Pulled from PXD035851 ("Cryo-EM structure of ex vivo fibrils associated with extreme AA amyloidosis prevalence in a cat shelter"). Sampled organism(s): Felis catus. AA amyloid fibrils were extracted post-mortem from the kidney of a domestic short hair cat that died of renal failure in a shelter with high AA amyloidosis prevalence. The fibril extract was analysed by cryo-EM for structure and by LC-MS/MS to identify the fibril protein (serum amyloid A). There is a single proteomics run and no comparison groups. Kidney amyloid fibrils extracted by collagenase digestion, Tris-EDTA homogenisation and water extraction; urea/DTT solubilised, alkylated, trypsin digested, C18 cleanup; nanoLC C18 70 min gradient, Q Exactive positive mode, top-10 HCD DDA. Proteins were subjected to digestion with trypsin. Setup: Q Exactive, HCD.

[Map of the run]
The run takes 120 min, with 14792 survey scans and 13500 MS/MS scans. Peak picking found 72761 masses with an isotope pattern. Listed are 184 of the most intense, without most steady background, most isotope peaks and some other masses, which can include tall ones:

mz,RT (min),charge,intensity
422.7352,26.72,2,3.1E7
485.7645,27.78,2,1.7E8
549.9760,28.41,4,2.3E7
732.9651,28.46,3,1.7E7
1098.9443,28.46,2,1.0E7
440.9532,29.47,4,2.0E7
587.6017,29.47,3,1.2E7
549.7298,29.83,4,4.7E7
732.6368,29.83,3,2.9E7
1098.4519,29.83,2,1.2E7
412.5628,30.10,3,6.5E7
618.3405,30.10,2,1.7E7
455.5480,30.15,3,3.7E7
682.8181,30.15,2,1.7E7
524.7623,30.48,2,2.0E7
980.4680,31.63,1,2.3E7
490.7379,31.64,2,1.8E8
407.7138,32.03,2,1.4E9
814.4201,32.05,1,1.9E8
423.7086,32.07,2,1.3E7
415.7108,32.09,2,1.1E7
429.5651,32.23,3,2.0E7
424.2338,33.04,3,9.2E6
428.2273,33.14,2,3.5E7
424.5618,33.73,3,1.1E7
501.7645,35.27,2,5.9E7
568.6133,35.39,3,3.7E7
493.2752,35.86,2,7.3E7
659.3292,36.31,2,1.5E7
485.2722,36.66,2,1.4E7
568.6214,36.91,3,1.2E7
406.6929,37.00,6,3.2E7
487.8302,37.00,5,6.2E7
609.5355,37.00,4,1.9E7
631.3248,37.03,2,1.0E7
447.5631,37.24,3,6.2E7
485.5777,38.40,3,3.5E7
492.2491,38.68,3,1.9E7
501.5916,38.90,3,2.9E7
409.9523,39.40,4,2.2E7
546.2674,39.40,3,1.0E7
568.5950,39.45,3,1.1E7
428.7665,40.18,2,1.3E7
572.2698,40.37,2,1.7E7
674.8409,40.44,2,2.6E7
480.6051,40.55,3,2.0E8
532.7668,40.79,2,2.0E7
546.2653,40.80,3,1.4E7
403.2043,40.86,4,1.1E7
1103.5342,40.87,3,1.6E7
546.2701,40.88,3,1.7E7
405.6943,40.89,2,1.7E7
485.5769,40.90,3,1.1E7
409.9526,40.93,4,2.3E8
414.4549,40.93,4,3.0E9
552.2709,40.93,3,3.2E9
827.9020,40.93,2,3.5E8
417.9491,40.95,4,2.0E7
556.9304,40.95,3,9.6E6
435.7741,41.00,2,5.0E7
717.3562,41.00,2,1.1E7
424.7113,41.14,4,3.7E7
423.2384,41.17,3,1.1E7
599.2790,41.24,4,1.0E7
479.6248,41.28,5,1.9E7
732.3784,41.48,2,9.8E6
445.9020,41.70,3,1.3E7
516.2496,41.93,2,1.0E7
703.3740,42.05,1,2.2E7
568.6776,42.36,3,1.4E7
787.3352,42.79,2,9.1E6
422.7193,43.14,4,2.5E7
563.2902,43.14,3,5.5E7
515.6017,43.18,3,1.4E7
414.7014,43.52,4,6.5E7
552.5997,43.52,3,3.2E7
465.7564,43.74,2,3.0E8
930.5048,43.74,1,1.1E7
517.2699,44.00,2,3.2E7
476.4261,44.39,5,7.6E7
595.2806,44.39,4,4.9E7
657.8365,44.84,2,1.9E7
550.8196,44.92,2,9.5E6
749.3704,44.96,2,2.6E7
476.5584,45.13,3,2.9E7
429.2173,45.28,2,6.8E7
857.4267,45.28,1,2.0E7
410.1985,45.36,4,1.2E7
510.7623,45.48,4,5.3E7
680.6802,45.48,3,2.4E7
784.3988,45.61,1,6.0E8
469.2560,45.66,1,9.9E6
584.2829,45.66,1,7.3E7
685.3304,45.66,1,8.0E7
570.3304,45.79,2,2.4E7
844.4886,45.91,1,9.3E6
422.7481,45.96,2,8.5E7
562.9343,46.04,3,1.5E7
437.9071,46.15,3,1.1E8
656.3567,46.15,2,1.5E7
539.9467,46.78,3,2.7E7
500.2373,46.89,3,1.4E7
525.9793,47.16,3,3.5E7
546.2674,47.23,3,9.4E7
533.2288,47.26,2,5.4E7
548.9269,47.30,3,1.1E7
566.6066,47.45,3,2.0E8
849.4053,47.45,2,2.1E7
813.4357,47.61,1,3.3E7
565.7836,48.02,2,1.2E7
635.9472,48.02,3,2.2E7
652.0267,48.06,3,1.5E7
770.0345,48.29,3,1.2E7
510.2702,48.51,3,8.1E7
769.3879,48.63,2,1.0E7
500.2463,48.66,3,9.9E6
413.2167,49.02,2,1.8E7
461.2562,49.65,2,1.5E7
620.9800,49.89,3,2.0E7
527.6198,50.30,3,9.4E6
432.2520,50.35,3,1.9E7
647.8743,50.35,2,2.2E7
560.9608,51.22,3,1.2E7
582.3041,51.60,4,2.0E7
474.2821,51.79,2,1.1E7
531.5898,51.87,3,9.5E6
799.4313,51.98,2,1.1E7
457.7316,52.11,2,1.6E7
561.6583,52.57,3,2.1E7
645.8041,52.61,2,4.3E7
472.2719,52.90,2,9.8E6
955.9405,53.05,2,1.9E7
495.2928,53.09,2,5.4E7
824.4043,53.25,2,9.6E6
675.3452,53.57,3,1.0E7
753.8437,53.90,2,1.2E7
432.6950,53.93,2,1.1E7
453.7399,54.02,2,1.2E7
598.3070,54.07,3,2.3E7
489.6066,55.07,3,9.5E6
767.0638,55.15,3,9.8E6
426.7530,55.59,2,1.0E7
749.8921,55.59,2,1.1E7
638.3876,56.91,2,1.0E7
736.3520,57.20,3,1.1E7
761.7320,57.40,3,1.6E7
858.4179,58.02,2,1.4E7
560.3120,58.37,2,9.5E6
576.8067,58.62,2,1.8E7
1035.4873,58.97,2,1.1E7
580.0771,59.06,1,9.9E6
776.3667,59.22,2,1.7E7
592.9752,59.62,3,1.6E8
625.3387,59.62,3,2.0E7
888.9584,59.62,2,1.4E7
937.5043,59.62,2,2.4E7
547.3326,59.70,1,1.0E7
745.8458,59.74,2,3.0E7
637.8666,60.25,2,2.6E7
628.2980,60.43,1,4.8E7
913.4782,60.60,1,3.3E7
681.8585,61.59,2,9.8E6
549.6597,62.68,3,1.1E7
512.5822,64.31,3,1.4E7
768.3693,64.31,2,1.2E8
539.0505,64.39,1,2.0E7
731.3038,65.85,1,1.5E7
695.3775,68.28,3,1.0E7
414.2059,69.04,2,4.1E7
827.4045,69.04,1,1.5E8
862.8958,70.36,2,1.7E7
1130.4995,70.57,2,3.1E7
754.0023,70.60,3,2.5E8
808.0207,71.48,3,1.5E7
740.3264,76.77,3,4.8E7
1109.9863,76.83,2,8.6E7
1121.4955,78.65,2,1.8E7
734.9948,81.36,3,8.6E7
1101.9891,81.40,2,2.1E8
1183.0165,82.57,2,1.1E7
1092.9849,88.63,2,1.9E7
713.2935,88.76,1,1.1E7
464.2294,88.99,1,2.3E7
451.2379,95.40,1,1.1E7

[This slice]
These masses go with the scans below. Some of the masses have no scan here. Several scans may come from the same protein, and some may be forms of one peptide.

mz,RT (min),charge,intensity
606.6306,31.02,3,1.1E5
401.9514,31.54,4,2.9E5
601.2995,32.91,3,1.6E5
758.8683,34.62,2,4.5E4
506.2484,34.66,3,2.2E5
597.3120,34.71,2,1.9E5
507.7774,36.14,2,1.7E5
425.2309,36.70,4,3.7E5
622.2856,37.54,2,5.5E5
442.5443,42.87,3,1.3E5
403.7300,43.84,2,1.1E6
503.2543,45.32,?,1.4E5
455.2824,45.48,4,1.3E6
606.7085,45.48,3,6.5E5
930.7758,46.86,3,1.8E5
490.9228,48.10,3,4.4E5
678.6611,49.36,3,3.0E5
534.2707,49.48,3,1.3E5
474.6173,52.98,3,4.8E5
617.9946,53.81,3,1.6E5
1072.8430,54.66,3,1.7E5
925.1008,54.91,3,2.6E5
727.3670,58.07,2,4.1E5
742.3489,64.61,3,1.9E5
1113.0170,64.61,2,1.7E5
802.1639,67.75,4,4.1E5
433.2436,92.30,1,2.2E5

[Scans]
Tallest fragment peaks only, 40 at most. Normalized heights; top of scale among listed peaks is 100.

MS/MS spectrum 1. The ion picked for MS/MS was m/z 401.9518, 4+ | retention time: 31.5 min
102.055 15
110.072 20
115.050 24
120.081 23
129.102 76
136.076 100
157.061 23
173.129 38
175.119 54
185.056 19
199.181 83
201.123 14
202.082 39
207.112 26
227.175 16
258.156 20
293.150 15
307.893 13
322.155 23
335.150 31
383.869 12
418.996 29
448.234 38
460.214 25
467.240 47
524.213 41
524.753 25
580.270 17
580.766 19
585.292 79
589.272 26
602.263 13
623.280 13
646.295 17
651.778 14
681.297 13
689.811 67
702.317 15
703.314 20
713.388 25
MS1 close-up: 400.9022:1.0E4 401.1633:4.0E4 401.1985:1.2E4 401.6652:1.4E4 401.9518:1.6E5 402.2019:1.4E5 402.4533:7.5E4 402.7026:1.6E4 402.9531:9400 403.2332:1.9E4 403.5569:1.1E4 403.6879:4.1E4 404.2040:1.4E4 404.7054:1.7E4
Proposed peptide: IISNEDGYKHIC(cam)R
Chance of being right: 99%
From: Dipeptidyl peptidase 4 (DPP4, Q9N2I7)
Fragment ions:
  175.119 y_1
  335.150 y_2
  448.234 y_3
  585.292 y_4
  293.150 y_4++
  713.388 y_5
  467.240 y_7++
  524.753 y_8++
  589.272 y_9++
  646.295 y_10++
  689.811 y_11++
  460.214 y_11+++
  227.175 b_2
  580.270 y_9-H2O++
  580.766 y_9-NH3++
  681.297 y_11-NH3++
  199.181 a_2
  173.129 int. IS-CO
  201.123 int. IS
  202.082 int. SN
  102.055 immonium E
  110.072 immonium H
  136.076 immonium Y

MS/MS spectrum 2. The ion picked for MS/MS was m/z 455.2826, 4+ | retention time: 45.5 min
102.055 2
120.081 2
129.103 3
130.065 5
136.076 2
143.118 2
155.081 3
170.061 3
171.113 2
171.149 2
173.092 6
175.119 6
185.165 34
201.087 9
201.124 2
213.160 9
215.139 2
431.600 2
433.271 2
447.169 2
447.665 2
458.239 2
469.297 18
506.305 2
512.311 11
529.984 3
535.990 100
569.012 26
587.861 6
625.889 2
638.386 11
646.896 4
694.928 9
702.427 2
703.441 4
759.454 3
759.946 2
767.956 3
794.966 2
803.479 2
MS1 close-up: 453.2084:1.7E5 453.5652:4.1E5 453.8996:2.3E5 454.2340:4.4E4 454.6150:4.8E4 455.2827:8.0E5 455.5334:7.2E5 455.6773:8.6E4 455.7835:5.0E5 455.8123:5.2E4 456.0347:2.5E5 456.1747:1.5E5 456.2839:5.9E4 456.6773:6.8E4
Proposed peptide: IVAELTGLRPVRPQIR
Chance of being right: 90%
From: D-amino-acid oxidase (DAO, A0ABI8ACL7)
Fragment ions:
  175.119 y_1
  433.271 y_7++
  646.896 y_11++
  431.600 y_11+++
  703.441 y_12++
  469.297 y_12+++
  767.956 y_13++
  512.311 y_13+++
  803.479 y_14++
  535.990 y_14+++
  569.012 y_15+++
  213.160 b_2
  587.861 y_10-NH3++
  638.386 y_11-NH3++
  694.928 y_12-NH3++
  759.454 y_13-NH3++
  794.966 y_14-NH3++
  185.165 a_2
  143.118 int. VA-CO
  171.113 int. VA
  173.092 int. AE-CO
  201.087 int. AE
  215.139 int. LT
  102.055 immonium E

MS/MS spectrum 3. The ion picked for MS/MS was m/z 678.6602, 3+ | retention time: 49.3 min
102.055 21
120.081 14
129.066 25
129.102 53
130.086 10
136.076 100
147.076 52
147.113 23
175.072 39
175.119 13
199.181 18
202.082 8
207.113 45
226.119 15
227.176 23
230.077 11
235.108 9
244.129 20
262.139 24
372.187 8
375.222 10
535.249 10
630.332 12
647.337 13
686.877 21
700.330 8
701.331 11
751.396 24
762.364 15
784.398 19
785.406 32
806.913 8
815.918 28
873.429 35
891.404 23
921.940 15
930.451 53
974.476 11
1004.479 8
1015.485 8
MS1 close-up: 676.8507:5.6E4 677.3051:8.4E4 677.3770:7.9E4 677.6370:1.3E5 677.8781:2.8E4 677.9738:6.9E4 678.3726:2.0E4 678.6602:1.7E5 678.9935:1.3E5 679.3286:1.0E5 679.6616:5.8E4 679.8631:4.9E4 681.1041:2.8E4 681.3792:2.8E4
Proposed peptide: SSNDEELRVLEDNSALDK
Chance of being right: 99%
From: Dipeptidyl peptidase 4 (DPP4, Q9N2I7)
Fragment ions:
  147.113 y_1
  262.139 y_2
  375.222 y_3
  647.337 y_6
  762.364 y_7
  891.404 y_8
  1004.479 y_9
  630.332 y_11++
  686.877 y_12++
  751.396 y_13++
  815.918 y_14++
  873.429 y_15++
  930.451 y_16++
  175.072 b_2
  129.102 y_1-H2O
  130.086 y_1-NH3
  244.129 y_2-H2O
  806.913 y_14-H2O++
  921.940 y_16-NH3++
  147.076 a_2
  202.082 int. SN
  230.077 int. ND
  102.055 immonium E

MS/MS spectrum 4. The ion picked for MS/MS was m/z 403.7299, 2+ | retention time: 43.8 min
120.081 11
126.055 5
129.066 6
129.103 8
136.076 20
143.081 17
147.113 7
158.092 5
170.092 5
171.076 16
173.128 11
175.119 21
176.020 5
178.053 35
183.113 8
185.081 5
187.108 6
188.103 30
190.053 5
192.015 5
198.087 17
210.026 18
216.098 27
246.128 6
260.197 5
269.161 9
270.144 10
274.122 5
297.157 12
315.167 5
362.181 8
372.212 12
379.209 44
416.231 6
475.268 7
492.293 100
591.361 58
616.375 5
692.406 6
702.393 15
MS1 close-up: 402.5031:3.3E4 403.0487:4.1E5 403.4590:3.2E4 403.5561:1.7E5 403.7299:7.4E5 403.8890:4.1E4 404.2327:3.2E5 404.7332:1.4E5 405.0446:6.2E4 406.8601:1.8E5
Proposed peptide: NTVLGFR
Chance of being right: 99%
From: D-amino-acid oxidase (DAO, A0ABI8ACL7)
Fragment ions:
  175.119 y_1
  379.209 y_3
  492.293 y_4
  591.361 y_5
  692.406 y_6
  216.098 b_2
  315.167 b_3
  158.092 y_1-NH3
  362.181 y_3-NH3
  475.268 y_4-NH3
  198.087 b_2-H2O
  297.157 b_3-H2O
  188.103 a_2
  120.081 immonium F

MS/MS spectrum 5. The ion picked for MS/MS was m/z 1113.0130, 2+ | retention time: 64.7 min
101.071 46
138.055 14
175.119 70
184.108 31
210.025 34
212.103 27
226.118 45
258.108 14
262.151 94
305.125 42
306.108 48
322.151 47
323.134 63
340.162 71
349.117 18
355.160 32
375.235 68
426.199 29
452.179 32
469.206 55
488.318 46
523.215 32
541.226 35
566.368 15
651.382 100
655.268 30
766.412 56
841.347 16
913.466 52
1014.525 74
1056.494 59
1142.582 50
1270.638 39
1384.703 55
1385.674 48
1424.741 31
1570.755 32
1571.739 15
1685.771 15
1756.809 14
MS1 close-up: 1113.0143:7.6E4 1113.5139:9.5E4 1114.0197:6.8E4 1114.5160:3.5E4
Proposed peptide: NPQEADWNQQTFDYLLSR
Chance of being right: 99%
From: D-amino-acid oxidase (DAO, A0ABI8ACL7)
Fragment ions:
  175.119 y_1
  262.151 y_2
  375.235 y_3
  488.318 y_4
  651.382 y_5
  766.412 y_6
  913.466 y_7
  1014.525 y_8
  1142.582 y_9
  1270.638 y_10
  1384.703 y_11
  1570.755 y_12
  1685.771 y_13
  1756.809 y_14
  212.103 b_2
  340.162 b_3
  469.206 b_4
  655.268 b_6
  841.347 b_7
  322.151 b_3-H2O
  323.134 b_3-NH3
  452.179 b_4-NH3
  523.215 b_5-NH3
  184.108 a_2
  226.118 int. PQ
  258.108 int. QE
  355.160 int. PQE
  426.199 int. PQEA
  541.226 int. PQEAD
  101.071 immonium Q

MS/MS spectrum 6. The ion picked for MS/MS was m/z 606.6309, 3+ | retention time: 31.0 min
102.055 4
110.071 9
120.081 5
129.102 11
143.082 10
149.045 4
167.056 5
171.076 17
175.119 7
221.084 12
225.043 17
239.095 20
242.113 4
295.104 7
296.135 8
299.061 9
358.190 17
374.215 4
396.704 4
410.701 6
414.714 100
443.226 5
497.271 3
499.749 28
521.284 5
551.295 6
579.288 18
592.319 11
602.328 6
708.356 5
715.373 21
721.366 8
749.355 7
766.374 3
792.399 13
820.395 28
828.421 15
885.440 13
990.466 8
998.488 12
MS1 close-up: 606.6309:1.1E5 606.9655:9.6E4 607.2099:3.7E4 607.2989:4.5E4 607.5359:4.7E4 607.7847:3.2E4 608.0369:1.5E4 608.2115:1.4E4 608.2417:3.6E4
Proposed peptide: TGHP(ox)GLP(ox)GAP(ox)GP(ox)P(ox)GSP(ox)GLR
Chance of being right: 70%
From: Collagen IV NC1 domain-containing protein (COL4A4, A0ABI7ZSF8), if the peptide is right
Fragment ions:
  175.119 y_1
  602.328 y_6
  715.373 y_7
  358.190 y_7++
  828.421 y_8
  414.714 y_8++
  885.440 y_9
  443.226 y_9++
  998.488 y_10
  499.749 y_10++
  296.135 b_3
  579.288 b_6
  749.355 b_8
  820.395 b_9
  410.701 b_9++
  990.466 b_11
  551.295 a_6
  721.366 a_8
  792.399 a_9
  143.082 int. P(ox)G-CO
  171.076 int. P(ox)G
  242.113 int. P(ox)GA
  110.071 immonium H

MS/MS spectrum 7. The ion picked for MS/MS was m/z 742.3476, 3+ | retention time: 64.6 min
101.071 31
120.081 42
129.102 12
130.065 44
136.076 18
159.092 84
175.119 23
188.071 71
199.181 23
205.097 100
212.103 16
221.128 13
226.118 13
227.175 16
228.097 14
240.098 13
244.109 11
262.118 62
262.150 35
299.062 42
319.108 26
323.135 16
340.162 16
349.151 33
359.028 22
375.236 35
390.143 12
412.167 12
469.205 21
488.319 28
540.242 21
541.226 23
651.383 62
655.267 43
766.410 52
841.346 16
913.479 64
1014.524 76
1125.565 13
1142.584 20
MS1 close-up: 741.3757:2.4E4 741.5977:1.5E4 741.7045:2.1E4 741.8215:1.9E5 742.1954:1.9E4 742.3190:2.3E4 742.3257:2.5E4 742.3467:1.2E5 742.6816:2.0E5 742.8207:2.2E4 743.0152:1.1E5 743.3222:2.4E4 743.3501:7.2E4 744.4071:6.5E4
Same neutral mass as scan 5, at another charge and at about the same time. The peaks in common include scan 5's y_2, y_3, y_4, y_5, y_6, y_7, y_8 and y_9.
Proposed peptide: NPQEADWNQQTFDYLLSR
Chance of being right: 99%
From: D-amino-acid oxidase (DAO, A0ABI8ACL7)
Fragment ions:
  175.119 y_1
  262.150 y_2
  375.236 y_3
  488.319 y_4
  651.383 y_5
  766.410 y_6
  913.479 y_7
  1014.524 y_8
  1142.584 y_9
  212.103 b_2
  340.162 b_3
  469.205 b_4
  540.242 b_5
  655.267 b_6
  841.346 b_7
  1125.565 y_9-NH3
  323.135 b_3-NH3
  199.181 int. LL-CO
  226.118 int. PQ
  227.175 int. LL
  541.226 int. PQEAD
  101.071 immonium Q
  120.081 immonium F
  136.076 immonium Y
  159.092 immonium W

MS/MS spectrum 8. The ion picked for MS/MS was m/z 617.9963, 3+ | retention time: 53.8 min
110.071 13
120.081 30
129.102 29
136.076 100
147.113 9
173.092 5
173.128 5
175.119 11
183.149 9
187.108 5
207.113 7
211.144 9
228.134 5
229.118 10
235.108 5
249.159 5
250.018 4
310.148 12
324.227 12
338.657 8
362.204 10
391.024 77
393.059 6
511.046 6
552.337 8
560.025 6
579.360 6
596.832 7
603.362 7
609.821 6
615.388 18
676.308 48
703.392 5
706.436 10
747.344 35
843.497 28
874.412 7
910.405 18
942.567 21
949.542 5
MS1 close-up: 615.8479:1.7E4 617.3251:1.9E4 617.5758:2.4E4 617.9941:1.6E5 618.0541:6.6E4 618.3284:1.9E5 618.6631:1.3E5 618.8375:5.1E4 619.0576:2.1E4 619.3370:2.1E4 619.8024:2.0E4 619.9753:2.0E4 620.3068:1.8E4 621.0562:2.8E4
Proposed peptide: KYPLLIDVYAGPC(cam)SQK
Chance of being right: 99%
From: Dipeptidyl peptidase 4 (DPP4, Q9N2I7)
Fragment ions:
  147.113 y_1
  362.204 y_3
  310.148 y_5++
  676.308 y_6
  338.657 y_6++
  747.344 y_7
  910.405 y_8
  615.388 b_5
  843.497 b_7
  942.567 b_8
  129.102 y_1-H2O
  173.092 y_3-NH3++
  183.149 int. PL-CO
  207.113 int. YA-CO
  211.144 int. PL
  229.118 int. ID
  235.108 int. YA
  324.227 int. PLL
  552.337 int. PLLID
  136.076 immonium Y

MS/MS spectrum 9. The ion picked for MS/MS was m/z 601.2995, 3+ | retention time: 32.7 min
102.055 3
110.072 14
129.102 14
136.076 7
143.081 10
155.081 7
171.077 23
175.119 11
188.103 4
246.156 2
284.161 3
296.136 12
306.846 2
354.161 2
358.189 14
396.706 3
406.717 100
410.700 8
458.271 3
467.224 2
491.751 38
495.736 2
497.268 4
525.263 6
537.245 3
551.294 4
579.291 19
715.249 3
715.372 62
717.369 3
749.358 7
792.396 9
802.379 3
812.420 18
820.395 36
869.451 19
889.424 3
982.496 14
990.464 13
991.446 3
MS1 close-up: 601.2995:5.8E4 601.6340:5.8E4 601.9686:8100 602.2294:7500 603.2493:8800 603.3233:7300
Proposed peptide: TGHP(ox)GLP(ox)GAP(ox)GPP(ox)GSP(ox)GLR
Chance of being right: 70%
From: Collagen IV NC1 domain-containing protein (COL4A4, A0ABI7ZSF8), if the peptide is right
Fragment ions:
  175.119 y_1
  458.271 y_4
  715.372 y_7
  358.189 y_7++
  812.420 y_8
  406.717 y_8++
  869.451 y_9
  982.496 y_10
  491.751 y_10++
  296.136 b_3
  579.291 b_6
  749.358 b_8
  820.395 b_9
  410.700 b_9++
  467.224 b_10++
  990.464 b_11
  495.736 b_11++
  802.379 b_9-H2O
  551.294 a_6
  792.396 a_9
  143.081 int. P(ox)G-CO
  155.081 int. GP
  171.077 int. P(ox)G
  284.161 int. P(ox)GL
  525.263 int. P(ox)GLP(ox)GA
  110.072 immonium H

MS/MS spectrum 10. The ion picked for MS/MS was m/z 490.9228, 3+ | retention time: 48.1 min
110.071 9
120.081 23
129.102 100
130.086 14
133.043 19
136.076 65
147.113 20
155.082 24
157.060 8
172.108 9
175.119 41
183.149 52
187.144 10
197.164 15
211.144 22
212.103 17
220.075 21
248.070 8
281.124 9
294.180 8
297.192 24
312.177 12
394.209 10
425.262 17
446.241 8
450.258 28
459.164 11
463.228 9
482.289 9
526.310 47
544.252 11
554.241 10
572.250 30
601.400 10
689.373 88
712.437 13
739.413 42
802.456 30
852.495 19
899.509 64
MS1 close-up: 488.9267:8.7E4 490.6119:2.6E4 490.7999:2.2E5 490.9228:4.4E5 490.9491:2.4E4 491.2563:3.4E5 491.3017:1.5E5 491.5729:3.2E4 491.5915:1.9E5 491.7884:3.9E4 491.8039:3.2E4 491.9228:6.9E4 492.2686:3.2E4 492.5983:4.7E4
Proposed peptide: C(cam)SGPGLPLYTLHR
Chance of being right: 99%
From: Dipeptidyl peptidase 4 (DPP4, Q9N2I7)
Fragment ions:
  175.119 y_1
  312.177 y_2
  425.262 y_3
  526.310 y_4
  689.373 y_5
  802.456 y_6
  899.509 y_7
  450.258 y_7++
  248.070 b_2
  459.164 b_5
  572.250 b_6
  554.241 b_6-H2O
  133.043 a_1
  220.075 a_2
  544.252 a_6
  155.082 int. GP
  183.149 int. LP-CO
  211.144 int. LP
  212.103 int. GPG
  110.071 immonium H
  136.076 immonium Y

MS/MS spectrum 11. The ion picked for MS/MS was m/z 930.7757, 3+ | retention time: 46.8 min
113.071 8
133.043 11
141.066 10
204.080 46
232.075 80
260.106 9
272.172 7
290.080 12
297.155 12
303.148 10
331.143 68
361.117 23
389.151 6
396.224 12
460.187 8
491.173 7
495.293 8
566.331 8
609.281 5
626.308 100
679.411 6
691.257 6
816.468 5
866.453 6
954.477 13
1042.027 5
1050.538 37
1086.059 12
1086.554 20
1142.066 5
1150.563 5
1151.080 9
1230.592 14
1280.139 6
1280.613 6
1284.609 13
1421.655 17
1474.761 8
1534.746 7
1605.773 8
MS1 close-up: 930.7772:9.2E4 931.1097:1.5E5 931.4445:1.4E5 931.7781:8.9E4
Proposed peptide: C(cam)AVC(cam)EAPAQVVALHSQDQSIPPC(cam)PR
Chance of being right: 99%
From: Collagen IV NC1 domain-containing protein (COL4A4, A0ABI7ZSF8)
Fragment ions:
  272.172 y_2
  626.308 y_5
  954.477 y_8
  1284.609 y_11
  1421.655 y_12
  1534.746 y_13
  1605.773 y_14
  1050.538 y_19++
  1086.059 y_20++
  1150.563 y_21++
  1230.592 y_22++
  1280.139 y_23++
  232.075 b_2
  331.143 b_3
  491.173 b_4
  691.257 b_6
  609.281 y_5-NH3
  1042.027 y_19-NH3++
  1142.066 y_21-NH3++
  133.043 a_1
  204.080 a_2
  303.148 a_3
  260.106 int. VC(cam)
  290.080 int. C(cam)E
  297.155 int. PAQ
  361.117 int. C(cam)EA
  389.151 int. VC(cam)E
  396.224 int. PAQV
  460.187 int. AVC(cam)E
  495.293 int. PAQVV
  566.331 int. PAQVVA
  1086.554 y_20++ isotope

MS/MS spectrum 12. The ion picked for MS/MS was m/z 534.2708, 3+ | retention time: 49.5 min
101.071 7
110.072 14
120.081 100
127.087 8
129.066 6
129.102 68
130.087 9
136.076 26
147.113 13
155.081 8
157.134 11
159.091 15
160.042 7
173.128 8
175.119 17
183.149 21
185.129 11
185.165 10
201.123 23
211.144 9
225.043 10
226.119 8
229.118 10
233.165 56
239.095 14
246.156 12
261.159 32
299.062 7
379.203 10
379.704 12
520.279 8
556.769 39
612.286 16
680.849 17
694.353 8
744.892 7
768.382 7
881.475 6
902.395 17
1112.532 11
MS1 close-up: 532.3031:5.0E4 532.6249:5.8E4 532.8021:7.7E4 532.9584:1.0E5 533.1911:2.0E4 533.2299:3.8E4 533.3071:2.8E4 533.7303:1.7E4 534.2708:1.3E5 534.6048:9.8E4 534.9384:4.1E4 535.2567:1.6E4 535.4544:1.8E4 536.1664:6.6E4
Proposed peptide: FLVEPISC(cam)HAWNK
Chance of being right: 65%
From: Actin-related protein 2/3 complex subunit (ARPC1B, A0ABI7WC40), if the peptide is right
Fragment ions:
  147.113 y_1
  902.395 y_7
  1112.532 y_9
  556.769 y_9++
  261.159 b_2
  129.102 y_1-H2O
  130.087 y_1-NH3
  612.286 y_10-H2O++
  233.165 a_2
  173.128 int. IS-CO
  183.149 int. PI-CO
  201.123 int. IS
  211.144 int. PI
  229.118 int. VE
  110.072 immonium H
  120.081 immonium F
  159.091 immonium W

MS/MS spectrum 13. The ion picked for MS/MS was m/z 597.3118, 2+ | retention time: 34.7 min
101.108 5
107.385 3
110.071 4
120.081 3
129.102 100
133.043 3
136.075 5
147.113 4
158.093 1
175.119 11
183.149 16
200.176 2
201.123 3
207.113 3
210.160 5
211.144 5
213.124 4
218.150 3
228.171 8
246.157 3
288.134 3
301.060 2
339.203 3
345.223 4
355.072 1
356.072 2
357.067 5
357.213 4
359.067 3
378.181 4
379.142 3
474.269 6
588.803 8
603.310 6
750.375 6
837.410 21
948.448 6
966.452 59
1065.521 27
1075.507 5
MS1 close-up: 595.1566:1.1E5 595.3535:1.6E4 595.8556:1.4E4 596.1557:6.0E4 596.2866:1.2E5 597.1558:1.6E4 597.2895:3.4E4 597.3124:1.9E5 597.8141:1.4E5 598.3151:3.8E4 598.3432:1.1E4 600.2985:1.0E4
Proposed peptide: KVESFEEVAR
Chance of being right: 99%
From: D-amino-acid oxidase (DAO, A0ABI8ACL7)
Fragment ions:
  175.119 y_1
  246.157 y_2
  345.223 y_3
  474.269 y_4
  603.310 y_5
  750.375 y_6
  837.410 y_7
  966.452 y_8
  1065.521 y_9
  228.171 b_2
  357.213 b_3
  158.093 y_1-NH3
  210.160 b_2-H2O
  211.144 b_2-NH3
  339.203 b_3-H2O
  101.108 a_1
  200.176 a_2
  588.803 parent-NH3++
  120.081 immonium F

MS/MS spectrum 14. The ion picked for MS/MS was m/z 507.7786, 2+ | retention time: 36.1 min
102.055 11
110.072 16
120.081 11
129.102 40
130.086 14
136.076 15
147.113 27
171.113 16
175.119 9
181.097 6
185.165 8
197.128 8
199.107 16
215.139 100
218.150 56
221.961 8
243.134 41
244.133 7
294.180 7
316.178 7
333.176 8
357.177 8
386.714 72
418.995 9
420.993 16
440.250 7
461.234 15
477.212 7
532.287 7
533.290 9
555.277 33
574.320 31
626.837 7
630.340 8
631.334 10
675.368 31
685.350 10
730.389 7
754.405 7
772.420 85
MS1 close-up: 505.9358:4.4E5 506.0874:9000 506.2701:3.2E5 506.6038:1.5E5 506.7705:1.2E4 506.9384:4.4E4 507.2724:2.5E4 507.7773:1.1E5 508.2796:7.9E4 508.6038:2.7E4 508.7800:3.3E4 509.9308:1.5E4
Proposed peptide: LEPTLQDAK
Chance of being right: 99%
From: D-amino-acid oxidase (DAO, A0ABI8ACL7)
Fragment ions:
  147.113 y_1
  218.150 y_2
  333.176 y_3
  461.234 y_4
  574.320 y_5
  675.368 y_6
  772.420 y_7
  386.714 y_7++
  243.134 b_2
  129.102 y_1-H2O
  130.086 y_1-NH3
  754.405 y_7-H2O
  215.139 a_2
  171.113 int. PT-CO
  181.097 int. PT-H2O
  199.107 int. PT
  357.177 int. LQD
  440.250 int. PTLQ
  555.277 int. PTLQD
  102.055 immonium E

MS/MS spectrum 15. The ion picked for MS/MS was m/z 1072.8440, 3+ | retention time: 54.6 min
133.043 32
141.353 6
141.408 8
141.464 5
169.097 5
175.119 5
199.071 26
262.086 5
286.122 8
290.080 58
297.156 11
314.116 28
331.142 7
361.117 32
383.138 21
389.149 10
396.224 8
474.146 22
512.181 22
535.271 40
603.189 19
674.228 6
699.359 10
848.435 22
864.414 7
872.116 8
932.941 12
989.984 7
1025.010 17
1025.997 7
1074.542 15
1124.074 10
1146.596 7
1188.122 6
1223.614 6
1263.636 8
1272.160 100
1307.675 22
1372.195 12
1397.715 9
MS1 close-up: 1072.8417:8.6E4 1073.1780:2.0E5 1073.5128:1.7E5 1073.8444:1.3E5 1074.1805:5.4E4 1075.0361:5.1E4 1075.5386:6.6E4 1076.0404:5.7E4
Proposed peptide: C(pyrocam)AVC(cam)EAPAQVVALHSQDQSIPPC(cam)PRTWR
Chance of being right: 70%
From: Collagen IV NC1 domain-containing protein (COL4A4, A0ABI7ZSF8), if the peptide is right
Fragment ions:
  175.119 y_1
  535.271 y_8++
  1397.715 y_11
  699.359 y_11++
  864.414 y_14++
  932.941 y_15++
  1025.010 y_17++
  1074.542 y_18++
  1124.074 y_19++
  1188.122 y_20++
  1223.614 y_21++
  1272.160 y_22++
  1307.675 y_23++
  1372.195 y_24++
  314.116 b_3
  474.146 b_4
  603.189 b_5
  674.228 b_6
  1263.636 y_22-NH3++
  286.122 a_3
  169.097 int. AP
  262.086 int. C(cam)E-CO
  290.080 int. C(cam)E
  297.156 int. PAQ
  331.142 int. AVC(cam)
  361.117 int. C(cam)EA
  389.149 int. VC(cam)E
  396.224 int. PAQV
  133.043 immonium C(cam)

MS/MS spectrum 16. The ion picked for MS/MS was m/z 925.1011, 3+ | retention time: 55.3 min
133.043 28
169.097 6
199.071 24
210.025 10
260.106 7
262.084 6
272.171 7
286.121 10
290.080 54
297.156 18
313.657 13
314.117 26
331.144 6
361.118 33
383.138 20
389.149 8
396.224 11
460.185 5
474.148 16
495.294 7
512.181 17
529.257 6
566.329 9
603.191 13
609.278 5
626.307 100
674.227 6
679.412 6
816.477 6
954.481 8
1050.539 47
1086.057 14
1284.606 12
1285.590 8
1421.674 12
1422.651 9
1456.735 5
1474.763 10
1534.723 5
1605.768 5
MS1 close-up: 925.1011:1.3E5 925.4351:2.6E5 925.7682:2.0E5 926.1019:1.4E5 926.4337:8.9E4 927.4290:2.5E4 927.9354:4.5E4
Compared with scan 11, this peptide measures about 17.02 Da lighter. Recurring here: scan 11's y_2, y_5, y_8, y_11, y_12, y_14, y_19++ and y_20++. Moved by the same mass: scan 11's b_3 to 314.117, b_4 to 474.148, b_6 to 674.227.
Proposed peptide: C(pyrocam)AVC(cam)EAPAQVVALHSQDQSIPPC(cam)PR
Chance of being right: 70%
From: Collagen IV NC1 domain-containing protein (COL4A4, A0ABI7ZSF8), if the peptide is right
Fragment ions:
  272.171 y_2
  529.257 y_4
  626.307 y_5
  313.657 y_5++
  954.481 y_8
  1284.606 y_11
  1421.674 y_12
  1605.768 y_14
  1050.539 y_19++
  1086.057 y_20++
  314.117 b_3
  474.148 b_4
  603.191 b_5
  674.227 b_6
  609.278 y_5-NH3
  286.121 a_3
  169.097 int. AP
  260.106 int. VC(cam)
  262.084 int. C(cam)E-CO
  290.080 int. C(cam)E
  297.156 int. PAQ
  331.144 int. AVC(cam)
  361.118 int. C(cam)EA
  389.149 int. VC(cam)E
  396.224 int. PAQV
  460.185 int. AVC(cam)E
  495.294 int. PAQVV
  566.329 int. PAQVVA
  133.043 immonium C(cam)

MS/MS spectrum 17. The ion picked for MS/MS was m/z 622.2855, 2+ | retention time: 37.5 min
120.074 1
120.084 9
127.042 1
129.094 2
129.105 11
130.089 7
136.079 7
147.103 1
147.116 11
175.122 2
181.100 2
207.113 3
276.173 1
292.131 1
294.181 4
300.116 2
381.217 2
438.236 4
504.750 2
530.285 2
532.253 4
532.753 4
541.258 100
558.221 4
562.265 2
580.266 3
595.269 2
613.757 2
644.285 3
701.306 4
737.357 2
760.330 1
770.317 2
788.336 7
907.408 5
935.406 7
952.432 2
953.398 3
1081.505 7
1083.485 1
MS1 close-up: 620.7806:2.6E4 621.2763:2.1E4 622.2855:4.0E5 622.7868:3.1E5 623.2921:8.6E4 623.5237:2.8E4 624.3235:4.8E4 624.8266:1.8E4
Proposed peptide: unassigned

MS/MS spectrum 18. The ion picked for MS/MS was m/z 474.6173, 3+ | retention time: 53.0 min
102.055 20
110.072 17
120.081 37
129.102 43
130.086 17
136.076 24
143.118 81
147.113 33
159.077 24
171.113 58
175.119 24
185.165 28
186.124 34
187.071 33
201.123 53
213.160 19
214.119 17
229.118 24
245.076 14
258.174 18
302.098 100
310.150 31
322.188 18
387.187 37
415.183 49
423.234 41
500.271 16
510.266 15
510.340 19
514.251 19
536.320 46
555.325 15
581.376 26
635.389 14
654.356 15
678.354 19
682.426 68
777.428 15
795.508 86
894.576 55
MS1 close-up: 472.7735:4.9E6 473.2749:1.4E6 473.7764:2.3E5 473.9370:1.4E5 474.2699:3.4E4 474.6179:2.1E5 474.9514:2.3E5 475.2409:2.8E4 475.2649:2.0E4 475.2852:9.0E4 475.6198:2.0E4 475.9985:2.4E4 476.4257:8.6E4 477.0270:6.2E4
Proposed peptide: IGEDIVITAHILK
Chance of being right: 99%
From: Thioesterase domain-containing protein (ACOT13, A0ABI7ZDU6)
Fragment ions:
  147.113 y_1
  510.340 y_4
  581.376 y_5
  682.426 y_6
  795.508 y_7
  894.576 y_8
  171.113 b_2
  415.183 b_4
  129.102 y_1-H2O
  130.086 y_1-NH3
  143.118 a_2
  387.187 a_4
  302.098 int. GED
  310.150 int. TAH
  322.188 int. AHI
  423.234 int. ITAH
  102.055 immonium E
  110.072 immonium H

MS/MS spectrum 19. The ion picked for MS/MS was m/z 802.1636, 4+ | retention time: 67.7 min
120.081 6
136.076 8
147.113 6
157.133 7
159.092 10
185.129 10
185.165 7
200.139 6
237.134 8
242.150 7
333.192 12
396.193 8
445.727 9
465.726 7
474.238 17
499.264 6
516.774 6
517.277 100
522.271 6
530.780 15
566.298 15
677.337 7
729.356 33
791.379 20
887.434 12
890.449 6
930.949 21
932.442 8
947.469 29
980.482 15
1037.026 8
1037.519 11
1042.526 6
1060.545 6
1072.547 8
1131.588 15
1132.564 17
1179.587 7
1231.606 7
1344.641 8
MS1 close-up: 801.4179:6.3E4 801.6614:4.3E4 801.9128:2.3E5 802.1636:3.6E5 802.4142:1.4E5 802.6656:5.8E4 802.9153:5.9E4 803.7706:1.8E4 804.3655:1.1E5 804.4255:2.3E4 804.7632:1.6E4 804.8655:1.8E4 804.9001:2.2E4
Proposed peptide: VHSPNAANVGLALVSGYNLFHEAIPDPSWK with an M+2 precursor
Chance of being right: 99%
From: D-amino-acid oxidase (DAO, A0ABI8ACL7)
Fragment ions:
  147.113 y_1
  333.192 y_2
  517.277 y_4
  729.356 y_6
  1042.526 y_9
  1179.587 y_10
  887.434 y_15++
  930.949 y_16++
  980.482 y_17++
  1037.026 y_18++
  1072.547 y_19++
  237.134 b_2
  677.337 b_7
  791.379 b_8
  396.193 b_8++
  890.449 b_9
  445.727 b_9++
  947.469 b_10
  474.238 b_10++
  1060.545 b_11
  530.780 b_11++
  1131.588 b_12
  566.298 b_12++
  499.264 y_4-H2O
  465.726 b_10-NH3++
  522.271 b_11-NH3++
  157.133 int. LA-CO
  185.129 int. LA
  242.150 int. GLA
  120.081 immonium F
  136.076 immonium Y
  159.092 immonium W
  1037.519 y_18++ isotope

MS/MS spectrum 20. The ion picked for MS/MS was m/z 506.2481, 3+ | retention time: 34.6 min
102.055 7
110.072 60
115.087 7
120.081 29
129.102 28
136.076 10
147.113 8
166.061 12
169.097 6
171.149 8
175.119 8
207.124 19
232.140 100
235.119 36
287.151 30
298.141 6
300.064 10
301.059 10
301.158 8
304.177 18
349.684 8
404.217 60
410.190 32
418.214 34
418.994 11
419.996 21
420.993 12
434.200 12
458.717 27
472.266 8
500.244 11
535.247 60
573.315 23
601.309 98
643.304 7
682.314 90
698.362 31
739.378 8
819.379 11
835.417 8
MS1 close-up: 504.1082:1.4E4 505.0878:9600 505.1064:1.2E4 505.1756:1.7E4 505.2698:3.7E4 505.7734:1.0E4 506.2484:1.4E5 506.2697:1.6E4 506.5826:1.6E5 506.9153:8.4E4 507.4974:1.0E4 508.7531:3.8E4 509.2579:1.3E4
Proposed peptide: FRPAEPHFTSDGR
Chance of being right: 99%
From: Dipeptidyl peptidase 4 (DPP4, Q9N2I7)
Fragment ions:
  175.119 y_1
  232.140 y_2
  434.200 y_4
  535.247 y_5
  682.314 y_6
  819.379 y_7
  410.190 y_7++
  458.717 y_8++
  304.177 b_2
  472.266 b_4
  601.309 b_5
  301.158 b_5++
  698.362 b_6
  349.684 b_6++
  835.417 b_7
  418.214 b_7++
  643.304 b_11++
  287.151 b_2-NH3
  573.315 a_5
  500.244 parent-H2O+++
  169.097 int. PA
  207.124 int. PH-CO
  235.119 int. PH
  298.141 int. PAE
  102.055 immonium E
  110.072 immonium H
  120.081 immonium F

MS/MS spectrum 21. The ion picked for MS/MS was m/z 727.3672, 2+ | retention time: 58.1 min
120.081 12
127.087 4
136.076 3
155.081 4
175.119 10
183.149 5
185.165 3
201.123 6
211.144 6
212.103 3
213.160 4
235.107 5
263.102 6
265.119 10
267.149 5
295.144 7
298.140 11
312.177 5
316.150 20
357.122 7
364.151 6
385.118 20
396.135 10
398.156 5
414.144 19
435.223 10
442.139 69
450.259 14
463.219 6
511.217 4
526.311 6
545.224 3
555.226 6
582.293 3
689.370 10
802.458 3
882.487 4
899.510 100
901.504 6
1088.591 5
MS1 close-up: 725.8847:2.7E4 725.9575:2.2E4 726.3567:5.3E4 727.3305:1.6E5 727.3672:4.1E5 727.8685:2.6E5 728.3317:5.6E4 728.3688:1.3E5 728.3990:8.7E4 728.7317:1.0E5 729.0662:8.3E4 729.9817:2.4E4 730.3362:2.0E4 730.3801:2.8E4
Relative to scan 10, the neutral mass is about 17.03 Da lighter. Shared peaks include that scan's y_1, y_2, y_4, y_5, y_6, y_7 and y_7++. Moved by the same mass: that scan's b_5 to 442.139, b_6 to 555.226.
Proposed peptide: C(pyrocam)SGPGLPLYTLHR
Chance of being right: 70%
From: Dipeptidyl peptidase 4 (DPP4, Q9N2I7), if the peptide is right
Fragment ions:
  175.119 y_1
  312.177 y_2
  526.311 y_4
  689.370 y_5
  802.458 y_6
  899.510 y_7
  450.259 y_7++
  385.118 b_4
  442.139 b_5
  555.226 b_6
  882.487 y_7-NH3
  357.122 a_4
  414.144 a_5
  127.087 int. GP-CO
  155.081 int. GP
  183.149 int. LP-CO
  211.144 int. LP
  212.103 int. GPG
  265.119 int. YT
  136.076 immonium Y

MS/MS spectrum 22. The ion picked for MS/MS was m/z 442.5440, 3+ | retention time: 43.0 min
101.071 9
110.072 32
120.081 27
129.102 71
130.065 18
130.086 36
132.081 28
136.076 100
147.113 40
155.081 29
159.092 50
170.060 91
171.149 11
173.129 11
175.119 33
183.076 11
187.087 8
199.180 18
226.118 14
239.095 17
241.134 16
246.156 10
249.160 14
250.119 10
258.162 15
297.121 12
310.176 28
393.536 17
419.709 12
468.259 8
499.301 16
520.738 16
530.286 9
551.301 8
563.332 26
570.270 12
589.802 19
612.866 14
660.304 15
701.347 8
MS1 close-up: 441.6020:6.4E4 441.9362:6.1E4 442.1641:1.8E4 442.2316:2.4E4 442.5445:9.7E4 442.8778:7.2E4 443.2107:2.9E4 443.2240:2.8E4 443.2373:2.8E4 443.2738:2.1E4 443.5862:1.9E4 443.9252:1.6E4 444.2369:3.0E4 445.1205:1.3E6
Proposed peptide: WVSDHDYLYK
Chance of being right: 99%
From: Dipeptidyl peptidase 4 (DPP4, Q9N2I7)
Fragment ions:
  147.113 y_1
  310.176 y_2
  701.347 y_5
  419.709 y_6++
  520.738 y_8++
  570.270 y_9++
  129.102 y_1-H2O
  130.086 y_1-NH3
  258.162 a_2
  110.072 immonium H
  136.076 immonium Y
  159.092 immonium W

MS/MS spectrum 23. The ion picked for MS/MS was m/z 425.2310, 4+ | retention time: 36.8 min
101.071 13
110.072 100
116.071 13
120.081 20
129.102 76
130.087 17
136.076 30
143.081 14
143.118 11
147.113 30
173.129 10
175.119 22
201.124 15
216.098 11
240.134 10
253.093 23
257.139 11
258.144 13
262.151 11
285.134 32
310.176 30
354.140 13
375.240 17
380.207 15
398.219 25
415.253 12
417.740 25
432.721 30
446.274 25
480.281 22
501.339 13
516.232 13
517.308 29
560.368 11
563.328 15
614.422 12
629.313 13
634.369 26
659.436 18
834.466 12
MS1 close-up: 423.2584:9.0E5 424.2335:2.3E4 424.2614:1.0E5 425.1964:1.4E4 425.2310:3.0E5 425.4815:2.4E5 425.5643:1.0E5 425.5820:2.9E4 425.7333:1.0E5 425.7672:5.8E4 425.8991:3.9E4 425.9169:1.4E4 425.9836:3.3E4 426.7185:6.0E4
Proposed peptide: HFIITHDPEKGIYK
Chance of being right: 90%
From: D-amino-acid oxidase (DAO, A0ABI8ACL7)
Fragment ions:
  147.113 y_1
  310.176 y_2
  480.281 y_4
  834.466 y_7
  417.740 y_7++
  285.134 b_2
  398.219 b_3
  432.721 b_7++
  129.102 y_1-H2O
  130.087 y_1-NH3
  380.207 b_3-H2O
  257.139 a_2
  240.134 int. EK-H2O
  253.093 int. HD
  258.144 int. EK
  354.140 int. THD
  110.072 immonium H
  120.081 immonium F
  136.076 immonium Y

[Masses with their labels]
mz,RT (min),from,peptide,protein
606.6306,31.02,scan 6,TGHP(ox)GLP(ox)GAP(ox)GP(ox)P(ox)GSP(ox)GLR (uncertain),"COL4A4, if the peptide is right"
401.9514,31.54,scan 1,IISNEDGYKHIC(cam)R,DPP4
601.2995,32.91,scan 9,TGHP(ox)GLP(ox)GAP(ox)GPP(ox)GSP(ox)GLR (uncertain),"COL4A4, if the peptide is right"
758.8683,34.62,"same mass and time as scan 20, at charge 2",FRPAEPHFTSDGR,DPP4
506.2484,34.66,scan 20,FRPAEPHFTSDGR,DPP4
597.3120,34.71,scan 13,KVESFEEVAR,DAO
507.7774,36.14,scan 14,LEPTLQDAK,DAO
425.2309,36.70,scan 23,HFIITHDPEKGIYK,DAO
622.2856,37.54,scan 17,unknown,-
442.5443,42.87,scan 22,WVSDHDYLYK,DPP4
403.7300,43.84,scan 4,NTVLGFR,DAO
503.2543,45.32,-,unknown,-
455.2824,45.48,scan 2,IVAELTGLRPVRPQIR,DAO
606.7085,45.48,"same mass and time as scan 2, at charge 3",IVAELTGLRPVRPQIR,DAO
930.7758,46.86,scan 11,C(cam)AVC(cam)EAPAQVVALHSQDQSIPPC(cam)PR,COL4A4
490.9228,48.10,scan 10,C(cam)SGPGLPLYTLHR,DPP4
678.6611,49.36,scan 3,SSNDEELRVLEDNSALDK,DPP4
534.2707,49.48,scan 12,FLVEPISC(cam)HAWNK (uncertain),"ARPC1B, if the peptide is right"
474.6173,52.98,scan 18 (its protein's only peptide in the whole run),IGEDIVITAHILK,ACOT13 (rests on one peptide)
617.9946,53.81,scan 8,KYPLLIDVYAGPC(cam)SQK,DPP4
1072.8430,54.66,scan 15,C(pyrocam)AVC(cam)EAPAQVVALHSQDQSIPPC(cam)PRTWR (uncertain),"COL4A4, if the peptide is right"
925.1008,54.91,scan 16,C(pyrocam)AVC(cam)EAPAQVVALHSQDQSIPPC(cam)PR (uncertain),"COL4A4, if the peptide is right"
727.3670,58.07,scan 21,C(pyrocam)SGPGLPLYTLHR (uncertain),"DPP4, if the peptide is right"
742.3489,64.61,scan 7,NPQEADWNQQTFDYLLSR,DAO
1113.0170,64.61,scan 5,NPQEADWNQQTFDYLLSR,DAO
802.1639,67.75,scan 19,VHSPNAANVGLALVSGYNLFHEAIPDPSWK with an M+2 precursor,DAO
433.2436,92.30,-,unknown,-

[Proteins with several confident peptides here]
- Scans 1, 3, 8, 10, 20 and 22: 6 peptides of Dipeptidyl peptidase 4 (DPP4, Q9N2I7). These scans cover residues 61-70, 356-368, 373-385, 471-501 and 538-553 of its 765 residues. Scan 21 may belong here too.
- Scans 2, 4, 5, 7, 13, 14, 19 and 23: 7 peptides of D-amino-acid oxidase (DAO, A0ABI8ACL7). These scans cover residues 61-115, 163-172, 312-325 and 366-390 of its 447 residues.